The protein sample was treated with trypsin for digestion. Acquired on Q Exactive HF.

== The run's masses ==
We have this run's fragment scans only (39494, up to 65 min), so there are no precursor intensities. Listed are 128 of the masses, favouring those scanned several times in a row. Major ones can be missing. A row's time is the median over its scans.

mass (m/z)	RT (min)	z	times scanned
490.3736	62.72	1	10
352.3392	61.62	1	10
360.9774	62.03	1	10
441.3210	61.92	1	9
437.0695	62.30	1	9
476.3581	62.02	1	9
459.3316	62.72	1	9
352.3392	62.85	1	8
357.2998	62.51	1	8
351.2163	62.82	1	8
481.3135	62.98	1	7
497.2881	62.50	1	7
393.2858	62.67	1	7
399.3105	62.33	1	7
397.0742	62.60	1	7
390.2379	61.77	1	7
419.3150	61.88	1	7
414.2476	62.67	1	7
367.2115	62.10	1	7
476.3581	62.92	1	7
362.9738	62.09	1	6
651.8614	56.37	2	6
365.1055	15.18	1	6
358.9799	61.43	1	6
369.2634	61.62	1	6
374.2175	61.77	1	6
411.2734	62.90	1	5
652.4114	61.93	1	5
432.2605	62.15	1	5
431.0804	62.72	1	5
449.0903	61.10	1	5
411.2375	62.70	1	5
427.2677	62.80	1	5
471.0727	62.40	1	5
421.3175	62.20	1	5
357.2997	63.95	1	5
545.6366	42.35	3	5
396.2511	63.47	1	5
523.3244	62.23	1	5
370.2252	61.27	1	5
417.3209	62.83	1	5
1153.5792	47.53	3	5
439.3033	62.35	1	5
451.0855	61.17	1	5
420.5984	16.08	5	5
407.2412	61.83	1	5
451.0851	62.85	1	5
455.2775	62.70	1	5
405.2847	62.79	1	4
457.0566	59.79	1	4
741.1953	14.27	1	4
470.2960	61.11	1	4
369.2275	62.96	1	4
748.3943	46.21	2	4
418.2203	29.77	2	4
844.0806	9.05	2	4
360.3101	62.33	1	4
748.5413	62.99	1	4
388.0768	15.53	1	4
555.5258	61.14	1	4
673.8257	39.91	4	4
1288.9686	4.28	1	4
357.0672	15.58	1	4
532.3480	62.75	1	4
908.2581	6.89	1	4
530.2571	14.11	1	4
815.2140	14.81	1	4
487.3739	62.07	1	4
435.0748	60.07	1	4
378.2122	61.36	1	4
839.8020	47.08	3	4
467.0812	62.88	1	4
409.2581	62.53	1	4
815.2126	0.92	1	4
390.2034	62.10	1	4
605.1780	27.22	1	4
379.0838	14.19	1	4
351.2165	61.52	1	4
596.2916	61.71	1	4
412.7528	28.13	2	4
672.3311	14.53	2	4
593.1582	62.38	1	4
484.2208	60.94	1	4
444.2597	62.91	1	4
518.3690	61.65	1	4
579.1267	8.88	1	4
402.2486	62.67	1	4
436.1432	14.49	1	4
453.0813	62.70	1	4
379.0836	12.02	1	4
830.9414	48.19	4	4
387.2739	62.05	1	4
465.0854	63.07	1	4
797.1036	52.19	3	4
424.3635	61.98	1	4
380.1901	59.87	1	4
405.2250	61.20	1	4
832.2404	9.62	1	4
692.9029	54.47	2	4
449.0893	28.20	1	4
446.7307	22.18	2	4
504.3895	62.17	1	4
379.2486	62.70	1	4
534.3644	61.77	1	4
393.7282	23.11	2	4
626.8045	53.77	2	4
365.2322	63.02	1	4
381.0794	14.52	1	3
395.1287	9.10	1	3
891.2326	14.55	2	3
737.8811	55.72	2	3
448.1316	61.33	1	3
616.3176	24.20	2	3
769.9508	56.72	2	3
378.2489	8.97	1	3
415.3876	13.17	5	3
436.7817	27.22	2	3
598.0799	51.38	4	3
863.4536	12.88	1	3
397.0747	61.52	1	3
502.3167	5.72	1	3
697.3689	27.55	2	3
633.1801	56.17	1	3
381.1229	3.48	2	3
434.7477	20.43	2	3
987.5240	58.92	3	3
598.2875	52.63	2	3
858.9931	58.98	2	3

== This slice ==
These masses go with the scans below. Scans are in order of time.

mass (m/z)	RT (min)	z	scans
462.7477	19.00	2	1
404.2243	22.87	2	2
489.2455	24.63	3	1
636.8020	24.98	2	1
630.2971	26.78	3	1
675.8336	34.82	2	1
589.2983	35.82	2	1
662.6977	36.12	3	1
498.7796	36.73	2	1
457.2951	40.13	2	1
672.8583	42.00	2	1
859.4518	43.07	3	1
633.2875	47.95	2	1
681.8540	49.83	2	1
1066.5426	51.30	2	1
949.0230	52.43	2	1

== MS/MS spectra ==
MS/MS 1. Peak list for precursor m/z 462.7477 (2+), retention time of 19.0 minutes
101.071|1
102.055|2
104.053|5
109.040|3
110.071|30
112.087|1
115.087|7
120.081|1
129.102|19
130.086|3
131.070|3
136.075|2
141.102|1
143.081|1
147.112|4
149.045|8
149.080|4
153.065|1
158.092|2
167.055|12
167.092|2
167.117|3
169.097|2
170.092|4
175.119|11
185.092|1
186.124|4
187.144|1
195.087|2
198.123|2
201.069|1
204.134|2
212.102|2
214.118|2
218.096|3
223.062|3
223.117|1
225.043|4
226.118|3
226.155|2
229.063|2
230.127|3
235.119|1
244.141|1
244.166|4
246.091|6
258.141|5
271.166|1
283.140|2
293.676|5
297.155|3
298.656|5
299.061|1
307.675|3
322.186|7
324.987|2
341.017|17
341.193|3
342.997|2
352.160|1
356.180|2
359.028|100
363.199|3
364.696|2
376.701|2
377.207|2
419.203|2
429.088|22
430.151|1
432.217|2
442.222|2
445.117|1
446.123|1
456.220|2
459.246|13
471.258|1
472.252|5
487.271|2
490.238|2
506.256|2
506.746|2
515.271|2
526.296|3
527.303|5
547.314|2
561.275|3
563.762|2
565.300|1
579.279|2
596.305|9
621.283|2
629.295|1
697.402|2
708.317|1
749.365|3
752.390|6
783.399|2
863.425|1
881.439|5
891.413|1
Peptide matches: unidentified

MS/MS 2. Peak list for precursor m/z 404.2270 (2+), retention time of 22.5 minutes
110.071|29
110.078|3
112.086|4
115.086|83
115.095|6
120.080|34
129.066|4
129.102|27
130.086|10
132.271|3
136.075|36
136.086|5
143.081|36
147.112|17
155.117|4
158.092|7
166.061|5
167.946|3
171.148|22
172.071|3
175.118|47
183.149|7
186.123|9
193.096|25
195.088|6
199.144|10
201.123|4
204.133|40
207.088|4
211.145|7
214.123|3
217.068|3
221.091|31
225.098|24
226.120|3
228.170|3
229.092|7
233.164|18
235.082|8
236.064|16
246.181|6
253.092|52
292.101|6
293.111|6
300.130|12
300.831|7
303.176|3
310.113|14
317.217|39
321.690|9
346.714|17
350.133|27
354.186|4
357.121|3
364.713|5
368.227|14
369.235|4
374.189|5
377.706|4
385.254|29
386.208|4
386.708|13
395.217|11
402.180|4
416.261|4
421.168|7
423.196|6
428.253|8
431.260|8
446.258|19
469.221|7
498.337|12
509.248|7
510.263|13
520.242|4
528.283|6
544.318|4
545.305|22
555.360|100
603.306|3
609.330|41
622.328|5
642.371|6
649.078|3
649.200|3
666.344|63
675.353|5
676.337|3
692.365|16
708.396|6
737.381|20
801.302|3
Peptide matches: {"DHGLPIR": "99%"}
Matched peaks:
imm. H: 110.071
imm. R-NH3: 112.086
y(1)-NH3: 158.092
y(1): 175.118
a(2): 225.098
b(2)-H2O: 235.082
b(2): 253.092
b(3)-H2O: 292.101
b(3): 310.113
y(6)++: 346.714
y(3)-NH3: 368.227
y(3): 385.254
prec-H2O++: 395.217
b(4): 423.196
y(4): 498.337
b(5): 520.242
y(5): 555.360
Probably co-isolated: AAGYELGK/2 at m/z 404.71, with b(2) 143.081, y(1) 147.112, y(2) 204.133, y(3) 317.217, y(4) 446.258, y(6) 666.344, y(7) 737.381

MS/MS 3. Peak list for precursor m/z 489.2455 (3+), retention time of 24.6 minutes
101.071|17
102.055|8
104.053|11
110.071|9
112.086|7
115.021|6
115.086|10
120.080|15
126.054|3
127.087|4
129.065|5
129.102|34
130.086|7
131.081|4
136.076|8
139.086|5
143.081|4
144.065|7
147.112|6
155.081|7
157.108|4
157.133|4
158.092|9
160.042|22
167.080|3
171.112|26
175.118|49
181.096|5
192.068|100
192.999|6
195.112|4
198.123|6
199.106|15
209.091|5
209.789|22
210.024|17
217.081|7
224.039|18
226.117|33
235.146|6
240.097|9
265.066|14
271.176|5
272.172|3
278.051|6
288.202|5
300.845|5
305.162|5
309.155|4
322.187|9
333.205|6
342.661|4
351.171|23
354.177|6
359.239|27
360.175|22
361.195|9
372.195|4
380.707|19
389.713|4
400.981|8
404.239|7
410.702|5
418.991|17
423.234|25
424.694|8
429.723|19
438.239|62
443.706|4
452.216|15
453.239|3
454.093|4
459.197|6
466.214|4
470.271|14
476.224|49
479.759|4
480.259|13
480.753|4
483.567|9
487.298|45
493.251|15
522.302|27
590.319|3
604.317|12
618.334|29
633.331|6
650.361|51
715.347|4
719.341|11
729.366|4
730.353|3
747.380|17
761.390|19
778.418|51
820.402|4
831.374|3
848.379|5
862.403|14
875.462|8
Peptide matches: {"RGFDKDEMQAIR": "99%"}
Matched peaks:
imm. Q: 101.071
imm. E: 102.055
imm. M: 104.053
imm. R-NH3: 112.086
imm. F: 120.080
y(1)-H2O: 157.108
y(1)-NH3: 158.092
y(1): 175.118
y(2)-NH3: 271.176
y(2): 288.202
a(3): 333.205
b(6)-H2O++: 351.171
y(3): 359.239
b(6)++: 360.175
b(3): 361.195
b(7)++: 424.694
b(4)-NH3: 459.197
y(4)-NH3: 470.271
b(4): 476.224
prec-NH3+++: 483.567
y(4): 487.298
b(5): 604.317
y(5): 618.334
b(6): 719.341
y(6)-H2O: 729.366
y(6)-NH3: 730.353
y(6): 747.380
b(7): 848.379
y(7): 862.403
Probably co-isolated: TPQQVTFR/2 at m/z 488.76, with b(2) 199.106, y(2) 322.187, y(3) 423.234, y(4) 522.302, y(5) 650.361, y(6) 778.418

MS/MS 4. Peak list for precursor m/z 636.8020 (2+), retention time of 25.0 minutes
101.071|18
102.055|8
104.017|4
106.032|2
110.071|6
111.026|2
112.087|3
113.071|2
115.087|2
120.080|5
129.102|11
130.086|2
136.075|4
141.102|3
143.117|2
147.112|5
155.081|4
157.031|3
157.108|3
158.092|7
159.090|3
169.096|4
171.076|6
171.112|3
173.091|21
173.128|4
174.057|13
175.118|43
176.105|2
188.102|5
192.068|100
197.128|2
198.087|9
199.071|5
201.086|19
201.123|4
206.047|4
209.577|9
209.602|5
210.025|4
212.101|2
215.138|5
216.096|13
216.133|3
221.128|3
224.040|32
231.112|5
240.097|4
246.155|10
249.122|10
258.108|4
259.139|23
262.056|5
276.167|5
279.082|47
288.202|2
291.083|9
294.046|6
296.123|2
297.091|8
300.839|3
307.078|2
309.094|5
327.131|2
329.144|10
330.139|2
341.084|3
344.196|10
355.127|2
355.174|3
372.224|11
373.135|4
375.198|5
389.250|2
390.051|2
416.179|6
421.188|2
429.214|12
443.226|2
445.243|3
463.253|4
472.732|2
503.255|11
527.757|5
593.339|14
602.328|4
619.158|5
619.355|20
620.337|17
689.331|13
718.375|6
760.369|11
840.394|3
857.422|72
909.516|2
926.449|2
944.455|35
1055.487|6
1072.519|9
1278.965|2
Peptide matches: {"AEQSPAWQEAR": "99%"}
Matched peaks:
imm. Q: 101.071
imm. E: 102.055
imm. R-NH3: 112.087
y(1)-H2O: 157.108
y(1)-NH3: 158.092
imm. W: 159.090
a(2): 173.091
y(1): 175.118
b(2): 201.086
y(2): 246.155
b(3): 329.144
internal PAW: 355.174
y(3): 375.198
b(4): 416.179
y(7)++: 429.214
y(8)++: 472.732
y(4): 503.255
y(9)-H2O++: 527.757
y(5): 689.331
y(6): 760.369
y(7)-NH3: 840.394
y(7): 857.422
y(8)-H2O: 926.449
y(8): 944.455
y(9)-NH3: 1055.487
y(9): 1072.519

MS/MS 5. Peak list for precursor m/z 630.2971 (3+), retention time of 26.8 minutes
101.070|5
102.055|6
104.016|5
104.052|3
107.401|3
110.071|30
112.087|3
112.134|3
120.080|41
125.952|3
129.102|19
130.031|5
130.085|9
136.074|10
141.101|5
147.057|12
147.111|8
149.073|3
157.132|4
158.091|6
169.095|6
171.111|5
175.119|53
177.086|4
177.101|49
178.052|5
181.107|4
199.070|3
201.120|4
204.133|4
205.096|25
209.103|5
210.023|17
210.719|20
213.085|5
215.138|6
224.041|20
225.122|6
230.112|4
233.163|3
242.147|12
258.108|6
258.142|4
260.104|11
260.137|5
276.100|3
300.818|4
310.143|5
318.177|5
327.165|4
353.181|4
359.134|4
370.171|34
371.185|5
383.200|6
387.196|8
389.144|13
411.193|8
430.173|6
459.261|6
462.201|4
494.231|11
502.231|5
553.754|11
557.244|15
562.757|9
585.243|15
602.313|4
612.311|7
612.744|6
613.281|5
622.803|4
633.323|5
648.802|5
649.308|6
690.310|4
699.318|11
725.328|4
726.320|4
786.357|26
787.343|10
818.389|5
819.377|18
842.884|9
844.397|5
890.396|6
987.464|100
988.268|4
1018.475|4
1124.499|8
Peptide matches: {"GFIC[+71.0371]TTAHPAGC[+71.0371]EANVR": "90%"}
Matched peaks:
imm. E: 102.055
imm. H: 110.071
imm. R-NH3: 112.087
imm. F: 120.080
internal PA-CO: 141.101
y(1)-NH3: 158.091
internal PA: 169.095
y(1): 175.119
a(2): 177.101
internal AH-CO: 181.107
b(2): 205.096
internal AH: 209.103
internal C[+71.0371]T: 276.100
b(3): 318.177
internal TTAH: 411.193
y(4): 459.261
y(9)++: 494.231
y(10)-H2O++: 553.754
y(10)++: 562.757
y(12)++: 648.802
y(12)++ isotope: 649.308
y(13)-H2O++: 690.310
y(13)++: 699.318
y(14)++: 786.357
y(7): 819.377
y(15)++: 842.884
y(8): 890.396
y(9): 987.464
y(10): 1124.499

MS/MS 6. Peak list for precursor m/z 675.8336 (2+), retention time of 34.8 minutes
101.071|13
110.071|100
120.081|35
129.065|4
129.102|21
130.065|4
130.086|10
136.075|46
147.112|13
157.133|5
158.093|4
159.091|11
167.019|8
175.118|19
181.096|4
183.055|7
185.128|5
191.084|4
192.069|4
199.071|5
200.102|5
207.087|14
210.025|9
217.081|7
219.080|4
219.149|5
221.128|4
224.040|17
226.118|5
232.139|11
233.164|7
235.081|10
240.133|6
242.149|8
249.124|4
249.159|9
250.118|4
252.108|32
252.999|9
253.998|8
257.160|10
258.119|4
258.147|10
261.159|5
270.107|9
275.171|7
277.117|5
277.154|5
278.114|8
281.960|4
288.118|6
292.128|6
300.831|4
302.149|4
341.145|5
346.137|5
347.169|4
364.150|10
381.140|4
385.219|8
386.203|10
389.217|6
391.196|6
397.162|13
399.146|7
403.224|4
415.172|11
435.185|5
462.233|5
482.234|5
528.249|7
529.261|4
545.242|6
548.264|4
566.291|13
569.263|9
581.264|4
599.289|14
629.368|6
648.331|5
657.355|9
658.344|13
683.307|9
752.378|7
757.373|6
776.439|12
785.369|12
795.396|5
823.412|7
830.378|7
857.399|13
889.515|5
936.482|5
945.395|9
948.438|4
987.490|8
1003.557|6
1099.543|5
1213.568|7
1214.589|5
Peptide matches: {"HNYLAWYQQK": "99%"}
Matched peaks:
imm. Q: 101.071
imm. H: 110.071
y(1)-H2O: 129.102
y(1)-NH3: 130.086
imm. Y: 136.075
y(1): 147.112
imm. W: 159.091
b(2)-NH3: 235.081
b(2): 252.108
y(2)-H2O: 257.160
y(2)-NH3: 258.147
y(2): 275.171
y(3)-H2O: 385.219
y(3)-NH3: 386.203
internal NYL: 391.196
b(3)-H2O: 397.162
y(3): 403.224
b(3): 415.172
internal NYLA: 462.233
b(4): 528.249
y(4): 566.291
b(5): 599.289
y(5): 752.378
a(6): 757.373
b(6): 785.369
y(6): 823.412
y(7): 936.482
b(7): 948.438
y(8): 1099.543

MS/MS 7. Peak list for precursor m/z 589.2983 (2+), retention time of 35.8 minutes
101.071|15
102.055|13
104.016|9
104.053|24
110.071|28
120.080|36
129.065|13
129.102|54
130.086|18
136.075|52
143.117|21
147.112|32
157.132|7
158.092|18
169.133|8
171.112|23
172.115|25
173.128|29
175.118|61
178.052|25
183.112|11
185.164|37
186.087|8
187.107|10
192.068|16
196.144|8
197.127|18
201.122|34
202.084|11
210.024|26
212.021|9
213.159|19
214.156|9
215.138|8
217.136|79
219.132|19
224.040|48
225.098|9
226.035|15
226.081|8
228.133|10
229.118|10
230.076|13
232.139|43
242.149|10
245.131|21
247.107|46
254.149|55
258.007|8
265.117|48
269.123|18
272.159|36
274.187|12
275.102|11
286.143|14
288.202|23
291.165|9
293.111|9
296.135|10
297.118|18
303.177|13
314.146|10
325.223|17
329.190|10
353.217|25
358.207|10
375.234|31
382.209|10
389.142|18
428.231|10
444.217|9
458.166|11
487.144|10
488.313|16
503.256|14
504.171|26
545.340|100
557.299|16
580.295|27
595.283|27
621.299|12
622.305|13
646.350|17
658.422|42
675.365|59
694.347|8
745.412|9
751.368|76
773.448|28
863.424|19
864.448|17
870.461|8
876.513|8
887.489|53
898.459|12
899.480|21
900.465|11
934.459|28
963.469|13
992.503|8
Peptide matches: {"QGGAIGVFTDGR": "90%"}
Matched peaks:
a(1): 101.071
imm. F: 120.080
a(2): 158.092
y(1): 175.118
b(2): 186.087
b(3)-H2O: 225.098
b(3)-NH3: 226.081
y(2): 232.139
b(4)-H2O: 296.135
b(4)-NH3: 297.118
b(4): 314.146
prec-H2O++: 580.295
y(5): 595.283
y(6): 694.347
y(7): 751.368
y(8): 864.448
y(10): 992.503

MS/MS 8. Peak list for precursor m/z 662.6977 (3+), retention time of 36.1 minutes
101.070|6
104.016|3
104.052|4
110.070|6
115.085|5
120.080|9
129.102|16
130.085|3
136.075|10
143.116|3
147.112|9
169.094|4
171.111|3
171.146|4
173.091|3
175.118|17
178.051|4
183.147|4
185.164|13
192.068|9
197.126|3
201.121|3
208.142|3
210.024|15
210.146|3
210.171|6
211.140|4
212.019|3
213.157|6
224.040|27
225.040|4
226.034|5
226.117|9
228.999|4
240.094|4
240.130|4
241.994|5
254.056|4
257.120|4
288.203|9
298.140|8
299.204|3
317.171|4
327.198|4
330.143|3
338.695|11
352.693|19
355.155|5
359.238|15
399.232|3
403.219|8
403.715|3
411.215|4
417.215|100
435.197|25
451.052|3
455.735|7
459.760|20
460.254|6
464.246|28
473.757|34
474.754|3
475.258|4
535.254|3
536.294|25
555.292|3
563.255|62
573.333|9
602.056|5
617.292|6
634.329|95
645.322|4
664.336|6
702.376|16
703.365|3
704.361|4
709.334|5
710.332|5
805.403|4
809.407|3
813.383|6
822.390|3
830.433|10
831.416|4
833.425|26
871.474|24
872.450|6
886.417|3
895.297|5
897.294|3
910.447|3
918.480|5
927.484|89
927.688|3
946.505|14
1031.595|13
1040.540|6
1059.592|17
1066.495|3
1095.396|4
Peptide matches: {"LREHPAEILPQEVDALR": "99%"}
Matched peaks:
imm. Q: 101.070
imm. H: 110.070
y(1): 175.118
internal PQ: 226.117
y(2): 288.203
internal PAE: 298.140
b(6)++: 352.693
y(3): 359.238
b(3): 399.232
b(7)++: 417.215
internal EHPA: 435.197
y(8)-NH3++: 455.735
y(8)++: 464.246
b(8)++: 473.757
b(4): 536.294
y(5): 573.333
y(6): 702.376
y(7): 830.433
b(7): 833.425
y(8): 927.484
b(8): 946.505
a(9): 1031.595
b(9): 1059.592

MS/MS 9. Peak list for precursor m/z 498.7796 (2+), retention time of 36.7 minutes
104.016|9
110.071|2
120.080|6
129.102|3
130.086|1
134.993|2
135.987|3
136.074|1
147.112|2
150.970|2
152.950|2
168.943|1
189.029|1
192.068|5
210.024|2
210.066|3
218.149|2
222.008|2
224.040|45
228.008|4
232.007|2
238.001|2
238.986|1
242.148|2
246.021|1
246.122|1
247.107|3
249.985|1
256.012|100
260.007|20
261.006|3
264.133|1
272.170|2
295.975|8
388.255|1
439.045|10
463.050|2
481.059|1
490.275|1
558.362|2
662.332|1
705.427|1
Peptide matches: {"QYFGIAVAK": "90%"}
Matched peaks:
imm. F: 120.080
y(1)-H2O: 129.102
y(1)-NH3: 130.086
imm. Y: 136.074
y(1): 147.112
y(2): 218.149
a(2): 264.133
y(4): 388.255
y(6): 558.362
b(6)-H2O: 662.332
y(7): 705.427

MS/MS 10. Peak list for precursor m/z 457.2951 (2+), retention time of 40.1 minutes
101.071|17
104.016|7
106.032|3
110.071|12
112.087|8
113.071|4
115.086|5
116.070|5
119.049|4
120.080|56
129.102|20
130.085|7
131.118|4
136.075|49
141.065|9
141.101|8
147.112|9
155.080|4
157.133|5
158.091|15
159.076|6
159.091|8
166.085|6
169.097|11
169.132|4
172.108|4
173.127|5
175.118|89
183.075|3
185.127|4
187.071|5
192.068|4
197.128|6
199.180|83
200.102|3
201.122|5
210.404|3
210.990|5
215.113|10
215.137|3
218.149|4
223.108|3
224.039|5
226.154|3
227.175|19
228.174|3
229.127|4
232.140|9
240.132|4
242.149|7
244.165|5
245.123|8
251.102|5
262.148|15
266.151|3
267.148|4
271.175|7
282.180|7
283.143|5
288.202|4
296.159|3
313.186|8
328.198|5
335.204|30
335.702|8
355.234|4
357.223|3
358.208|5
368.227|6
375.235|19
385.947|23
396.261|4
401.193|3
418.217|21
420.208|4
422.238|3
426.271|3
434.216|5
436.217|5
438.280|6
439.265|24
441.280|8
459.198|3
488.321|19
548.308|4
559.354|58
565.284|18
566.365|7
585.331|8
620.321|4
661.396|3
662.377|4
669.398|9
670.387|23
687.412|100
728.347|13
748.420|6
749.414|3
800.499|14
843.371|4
Peptide matches: {"LLQALLSR": "99%"}
Matched peaks:
imm. Q: 101.071
imm. R-NH3: 112.087
internal AL-CO: 157.133
y(1)-NH3: 158.091
internal QA-CO: 172.108
internal LS-CO: 173.127
y(1): 175.118
internal AL: 185.127
a(2): 199.180
internal QA: 200.102
internal LS: 201.122
b(2): 227.175
internal LQ: 242.149
y(2)-NH3: 245.123
y(2): 262.148
y(5)-H2O++: 271.175
internal LQA: 313.186
y(6)-H2O++: 335.204
y(6)-NH3++: 335.702
b(3): 355.234
y(3)-H2O: 357.223
y(3)-NH3: 358.208
y(3): 375.235
b(4): 426.271
y(4): 488.321
y(5): 559.354
y(6)-H2O: 669.398
y(6)-NH3: 670.387
y(6): 687.412
y(7): 800.499

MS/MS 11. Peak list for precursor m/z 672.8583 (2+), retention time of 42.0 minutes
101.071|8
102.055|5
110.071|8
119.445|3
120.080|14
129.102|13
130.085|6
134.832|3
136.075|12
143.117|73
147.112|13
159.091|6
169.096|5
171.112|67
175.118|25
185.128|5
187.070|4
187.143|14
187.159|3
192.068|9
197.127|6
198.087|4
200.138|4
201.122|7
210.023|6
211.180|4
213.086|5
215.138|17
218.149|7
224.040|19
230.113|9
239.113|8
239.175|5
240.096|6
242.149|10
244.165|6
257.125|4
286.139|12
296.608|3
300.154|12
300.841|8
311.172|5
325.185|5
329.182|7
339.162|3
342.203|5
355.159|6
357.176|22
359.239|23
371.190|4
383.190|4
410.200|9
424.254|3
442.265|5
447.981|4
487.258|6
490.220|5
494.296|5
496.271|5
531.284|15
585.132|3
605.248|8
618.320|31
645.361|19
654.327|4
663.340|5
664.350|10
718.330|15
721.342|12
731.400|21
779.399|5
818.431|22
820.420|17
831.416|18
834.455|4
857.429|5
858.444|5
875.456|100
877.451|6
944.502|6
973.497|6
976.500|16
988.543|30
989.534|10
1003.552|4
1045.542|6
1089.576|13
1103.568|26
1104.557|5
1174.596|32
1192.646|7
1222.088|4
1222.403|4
Peptide matches: {"AVADLGSLSGDLAR": "99%"}
Matched peaks:
a(2): 143.117
b(2): 171.112
y(1): 175.118
internal LA: 185.128
internal AD: 187.070
internal SL: 201.122
b(3): 242.149
internal VAD: 286.139
internal ADL: 300.154
a(4): 329.182
b(4)-H2O: 339.162
b(4): 357.176
y(3): 359.239
y(5): 531.284
y(6): 618.320
prec-NH3++: 664.350
y(7): 731.400
y(8): 818.431
y(9): 875.456
y(10): 988.543
y(11): 1103.568
y(12): 1174.596

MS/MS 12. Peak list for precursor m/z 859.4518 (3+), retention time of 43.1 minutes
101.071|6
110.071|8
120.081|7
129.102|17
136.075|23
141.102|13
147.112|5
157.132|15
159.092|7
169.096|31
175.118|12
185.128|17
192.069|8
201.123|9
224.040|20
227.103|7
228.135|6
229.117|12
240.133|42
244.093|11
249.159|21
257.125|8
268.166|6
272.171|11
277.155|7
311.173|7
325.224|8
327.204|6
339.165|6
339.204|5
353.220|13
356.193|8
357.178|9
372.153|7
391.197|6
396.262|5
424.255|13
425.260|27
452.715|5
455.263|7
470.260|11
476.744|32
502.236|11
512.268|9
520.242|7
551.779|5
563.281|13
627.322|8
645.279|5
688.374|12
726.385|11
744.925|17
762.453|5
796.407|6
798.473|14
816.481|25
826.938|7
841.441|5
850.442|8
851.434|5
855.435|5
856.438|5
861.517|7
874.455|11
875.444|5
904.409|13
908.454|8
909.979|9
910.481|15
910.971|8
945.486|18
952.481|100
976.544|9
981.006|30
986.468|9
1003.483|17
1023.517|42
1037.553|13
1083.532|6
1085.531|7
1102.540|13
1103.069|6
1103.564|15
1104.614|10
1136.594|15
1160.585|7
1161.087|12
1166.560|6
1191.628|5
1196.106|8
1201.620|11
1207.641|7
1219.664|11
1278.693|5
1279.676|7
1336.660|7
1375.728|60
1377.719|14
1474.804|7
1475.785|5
Peptide matches: {"YINEQGAQVVVPAAIAPEVSDHIR": "99%"}
Matched peaks:
imm. Q: 101.071
imm. H: 110.071
imm. Y: 136.075
internal PA-CO: 141.102
internal AI-CO: 157.132
internal PA: 169.096
y(1): 175.118
internal AI: 185.128
internal EV-CO: 201.123
internal PE: 227.103
internal IN: 228.135
internal EV: 229.117
internal PAA: 240.133
internal NE: 244.093
a(2): 249.159
internal QGA: 257.125
internal VPA: 268.166
b(2): 277.155
internal QVV: 327.204
internal INE-H2O: 339.165
internal VPAA: 339.204
internal PAAI: 353.220
internal GAQV: 356.193
internal INE: 357.178
internal NEQ: 372.153
b(3): 391.197
internal PAAIA: 424.255
y(3): 425.260
y(8)++: 476.744
b(4)-H2O: 502.236
y(9)++: 512.268
b(4): 520.242
y(5): 627.322
y(13)++: 688.374
y(6): 726.385
y(7): 855.435
y(7) isotope: 856.438
b(8): 904.409
y(8): 952.481
b(9)-NH3: 986.468
b(9): 1003.483
y(9): 1023.517
b(10)-NH3: 1085.531
b(10): 1102.540
y(10): 1136.594
b(11): 1201.620
y(11): 1207.641
y(12): 1278.693
y(13): 1375.728
y(14): 1474.804

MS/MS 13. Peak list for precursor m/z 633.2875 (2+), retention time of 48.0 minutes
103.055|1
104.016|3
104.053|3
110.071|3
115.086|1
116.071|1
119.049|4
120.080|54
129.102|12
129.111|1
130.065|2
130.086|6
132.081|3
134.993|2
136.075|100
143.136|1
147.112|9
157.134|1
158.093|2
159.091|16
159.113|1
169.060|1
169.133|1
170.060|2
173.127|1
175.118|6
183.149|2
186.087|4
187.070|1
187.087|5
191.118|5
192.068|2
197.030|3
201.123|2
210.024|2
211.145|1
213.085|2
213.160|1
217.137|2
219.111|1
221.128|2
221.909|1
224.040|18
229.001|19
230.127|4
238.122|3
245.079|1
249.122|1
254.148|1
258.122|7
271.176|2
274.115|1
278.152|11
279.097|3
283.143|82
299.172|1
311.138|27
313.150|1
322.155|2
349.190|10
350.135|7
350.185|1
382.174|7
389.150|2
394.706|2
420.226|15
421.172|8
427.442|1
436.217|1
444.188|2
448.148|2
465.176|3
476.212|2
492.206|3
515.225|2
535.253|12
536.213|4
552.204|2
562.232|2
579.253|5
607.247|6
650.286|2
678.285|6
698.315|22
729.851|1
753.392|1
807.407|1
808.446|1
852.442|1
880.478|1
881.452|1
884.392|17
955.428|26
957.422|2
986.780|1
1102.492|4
Peptide matches: {"YFAWYDAAMK": "99%"}
Matched peaks:
imm. M: 104.053
imm. F: 120.080
y(1)-H2O: 129.102
y(1)-NH3: 130.086
imm. Y: 136.075
y(1): 147.112
imm. W: 159.091
internal DA: 187.070
internal FA-CO: 191.118
internal FA: 219.111
internal AW-CO: 230.127
internal AW: 258.122
y(2): 278.152
internal YD: 279.097
a(2): 283.143
b(2): 311.138
y(3): 349.190
internal YDA: 350.135
b(3): 382.174
internal DAAM: 389.150
y(4): 420.226
internal YDAA: 421.172
internal WYD: 465.176
y(5): 535.253
internal AWYD: 536.213
y(6): 698.315
y(7): 884.392
y(8): 955.428
y(9): 1102.492

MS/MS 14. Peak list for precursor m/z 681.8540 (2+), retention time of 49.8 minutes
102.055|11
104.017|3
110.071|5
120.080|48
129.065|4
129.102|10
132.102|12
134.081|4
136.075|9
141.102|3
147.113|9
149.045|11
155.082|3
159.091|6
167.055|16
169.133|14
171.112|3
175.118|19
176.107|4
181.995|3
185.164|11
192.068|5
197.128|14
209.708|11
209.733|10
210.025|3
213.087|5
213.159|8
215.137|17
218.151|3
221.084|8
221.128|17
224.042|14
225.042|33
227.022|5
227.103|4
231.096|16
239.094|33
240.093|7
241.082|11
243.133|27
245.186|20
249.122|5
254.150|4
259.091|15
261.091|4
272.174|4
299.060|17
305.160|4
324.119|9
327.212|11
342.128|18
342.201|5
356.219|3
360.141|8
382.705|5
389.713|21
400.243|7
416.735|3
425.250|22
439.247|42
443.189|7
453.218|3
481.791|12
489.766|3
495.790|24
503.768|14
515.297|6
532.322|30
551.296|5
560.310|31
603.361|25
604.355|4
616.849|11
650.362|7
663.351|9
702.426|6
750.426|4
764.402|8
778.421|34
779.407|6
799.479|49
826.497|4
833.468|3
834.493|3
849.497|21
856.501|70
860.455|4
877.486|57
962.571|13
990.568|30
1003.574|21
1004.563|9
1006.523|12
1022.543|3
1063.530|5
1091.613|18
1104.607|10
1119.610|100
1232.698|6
Peptide matches: {"EETFGPVAPLFR": "99%"}
Matched peaks:
a(1): 102.055
imm. F: 120.080
y(1): 175.118
a(2): 231.096
b(2)-H2O: 241.082
internal GPV: 254.150
b(2): 259.091
y(2)-NH3: 305.160
b(3)-H2O: 342.128
b(3): 360.141
y(7)++: 400.243
y(4)-NH3: 515.297
y(4): 532.322
y(5): 603.361
y(6): 702.426
y(7): 799.479
y(8): 856.501
y(9): 1003.574
y(10): 1104.607

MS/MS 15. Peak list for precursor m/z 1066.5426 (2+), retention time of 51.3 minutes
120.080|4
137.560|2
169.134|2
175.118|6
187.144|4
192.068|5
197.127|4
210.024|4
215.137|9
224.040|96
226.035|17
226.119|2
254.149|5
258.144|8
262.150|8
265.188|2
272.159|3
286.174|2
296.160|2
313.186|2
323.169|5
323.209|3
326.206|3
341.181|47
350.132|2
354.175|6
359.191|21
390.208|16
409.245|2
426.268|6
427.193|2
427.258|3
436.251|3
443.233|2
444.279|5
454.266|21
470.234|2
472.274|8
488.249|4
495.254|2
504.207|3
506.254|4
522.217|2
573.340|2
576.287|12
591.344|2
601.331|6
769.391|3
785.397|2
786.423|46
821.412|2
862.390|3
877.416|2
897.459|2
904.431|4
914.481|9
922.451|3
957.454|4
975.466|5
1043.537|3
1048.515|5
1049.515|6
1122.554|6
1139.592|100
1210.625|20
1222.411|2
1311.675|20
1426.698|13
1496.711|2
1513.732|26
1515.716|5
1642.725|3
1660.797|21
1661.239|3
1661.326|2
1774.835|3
Peptide matches: {"SGLTIFSDTAPQQPLWQSR": "99%"}
Matched peaks:
imm. F: 120.080
y(1): 175.118
internal LT-CO: 187.144
internal LT-H2O: 197.127
internal LT: 215.137
internal PQ: 226.119
internal GLT-H2O: 254.149
b(3): 258.144
y(2): 262.150
internal GLT: 272.159
b(4)-H2O: 341.181
internal FSD: 350.132
internal PQQ: 354.175
b(4): 359.191
y(3): 390.208
a(5): 444.279
b(5)-H2O: 454.266
b(5): 472.274
y(4): 576.287
b(6)-H2O: 601.331
y(6)-NH3: 769.391
y(6): 786.423
y(7)-NH3: 897.459
b(9)-H2O: 904.431
y(7): 914.481
b(9): 922.451
b(10)-H2O: 975.466
y(9)-NH3: 1122.554
y(9): 1139.592
y(10): 1210.625
y(11): 1311.675
y(12): 1426.698
y(13)-NH3: 1496.711
y(13): 1513.732
y(14): 1660.797

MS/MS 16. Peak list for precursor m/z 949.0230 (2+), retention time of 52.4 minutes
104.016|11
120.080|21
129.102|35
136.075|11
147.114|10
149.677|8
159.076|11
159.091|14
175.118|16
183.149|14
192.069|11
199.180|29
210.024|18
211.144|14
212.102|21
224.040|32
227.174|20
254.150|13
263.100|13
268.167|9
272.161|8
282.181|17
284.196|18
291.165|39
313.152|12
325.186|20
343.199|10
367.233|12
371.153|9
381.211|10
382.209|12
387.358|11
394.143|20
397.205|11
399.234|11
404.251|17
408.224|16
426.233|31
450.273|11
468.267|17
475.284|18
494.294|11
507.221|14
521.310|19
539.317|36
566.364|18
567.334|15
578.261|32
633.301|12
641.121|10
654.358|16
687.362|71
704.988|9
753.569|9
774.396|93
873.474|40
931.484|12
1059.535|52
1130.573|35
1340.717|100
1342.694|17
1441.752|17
Peptide matches: {"LLGTATPIAWVSPDAISGK": "99%"}
Matched peaks:
y(1)-H2O: 129.102
y(1): 147.114
internal GT: 159.076
imm. W: 159.091
internal PI-CO: 183.149
a(2): 199.180
internal PI: 211.144
b(2): 227.174
internal LGT-H2O: 254.150
internal LGT: 272.161
internal PIA: 282.181
b(3): 284.196
y(3): 291.165
b(4)-H2O: 367.233
internal SPDA: 371.153
internal PDAI: 397.205
y(4): 404.251
y(5): 475.284
b(6)-H2O: 539.317
internal PIAWVS: 654.358
y(7): 687.362
y(8): 774.396
y(9): 873.474
y(10): 1059.535
y(11): 1130.573
y(13): 1340.717
y(14): 1441.752

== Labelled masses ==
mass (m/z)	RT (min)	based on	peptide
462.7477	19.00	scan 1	unknown
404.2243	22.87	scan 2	DHGLPIR
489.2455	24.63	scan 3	RGFDKDEMQAIR
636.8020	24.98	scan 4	AEQSPAWQEAR
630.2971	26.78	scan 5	GFIC[+71.0371]TTAHPAGC[+71.0371]EANVR
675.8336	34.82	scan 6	HNYLAWYQQK
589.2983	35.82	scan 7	QGGAIGVFTDGR
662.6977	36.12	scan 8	LREHPAEILPQEVDALR
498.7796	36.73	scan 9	QYFGIAVAK
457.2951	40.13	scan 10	LLQALLSR
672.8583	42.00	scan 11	AVADLGSLSGDLAR
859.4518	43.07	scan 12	YINEQGAQVVVPAAIAPEVSDHIR
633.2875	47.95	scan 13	YFAWYDAAMK
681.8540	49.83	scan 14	EETFGPVAPLFR
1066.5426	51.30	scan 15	SGLTIFSDTAPQQPLWQSR
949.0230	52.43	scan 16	LLGTATPIAWVSPDAISGK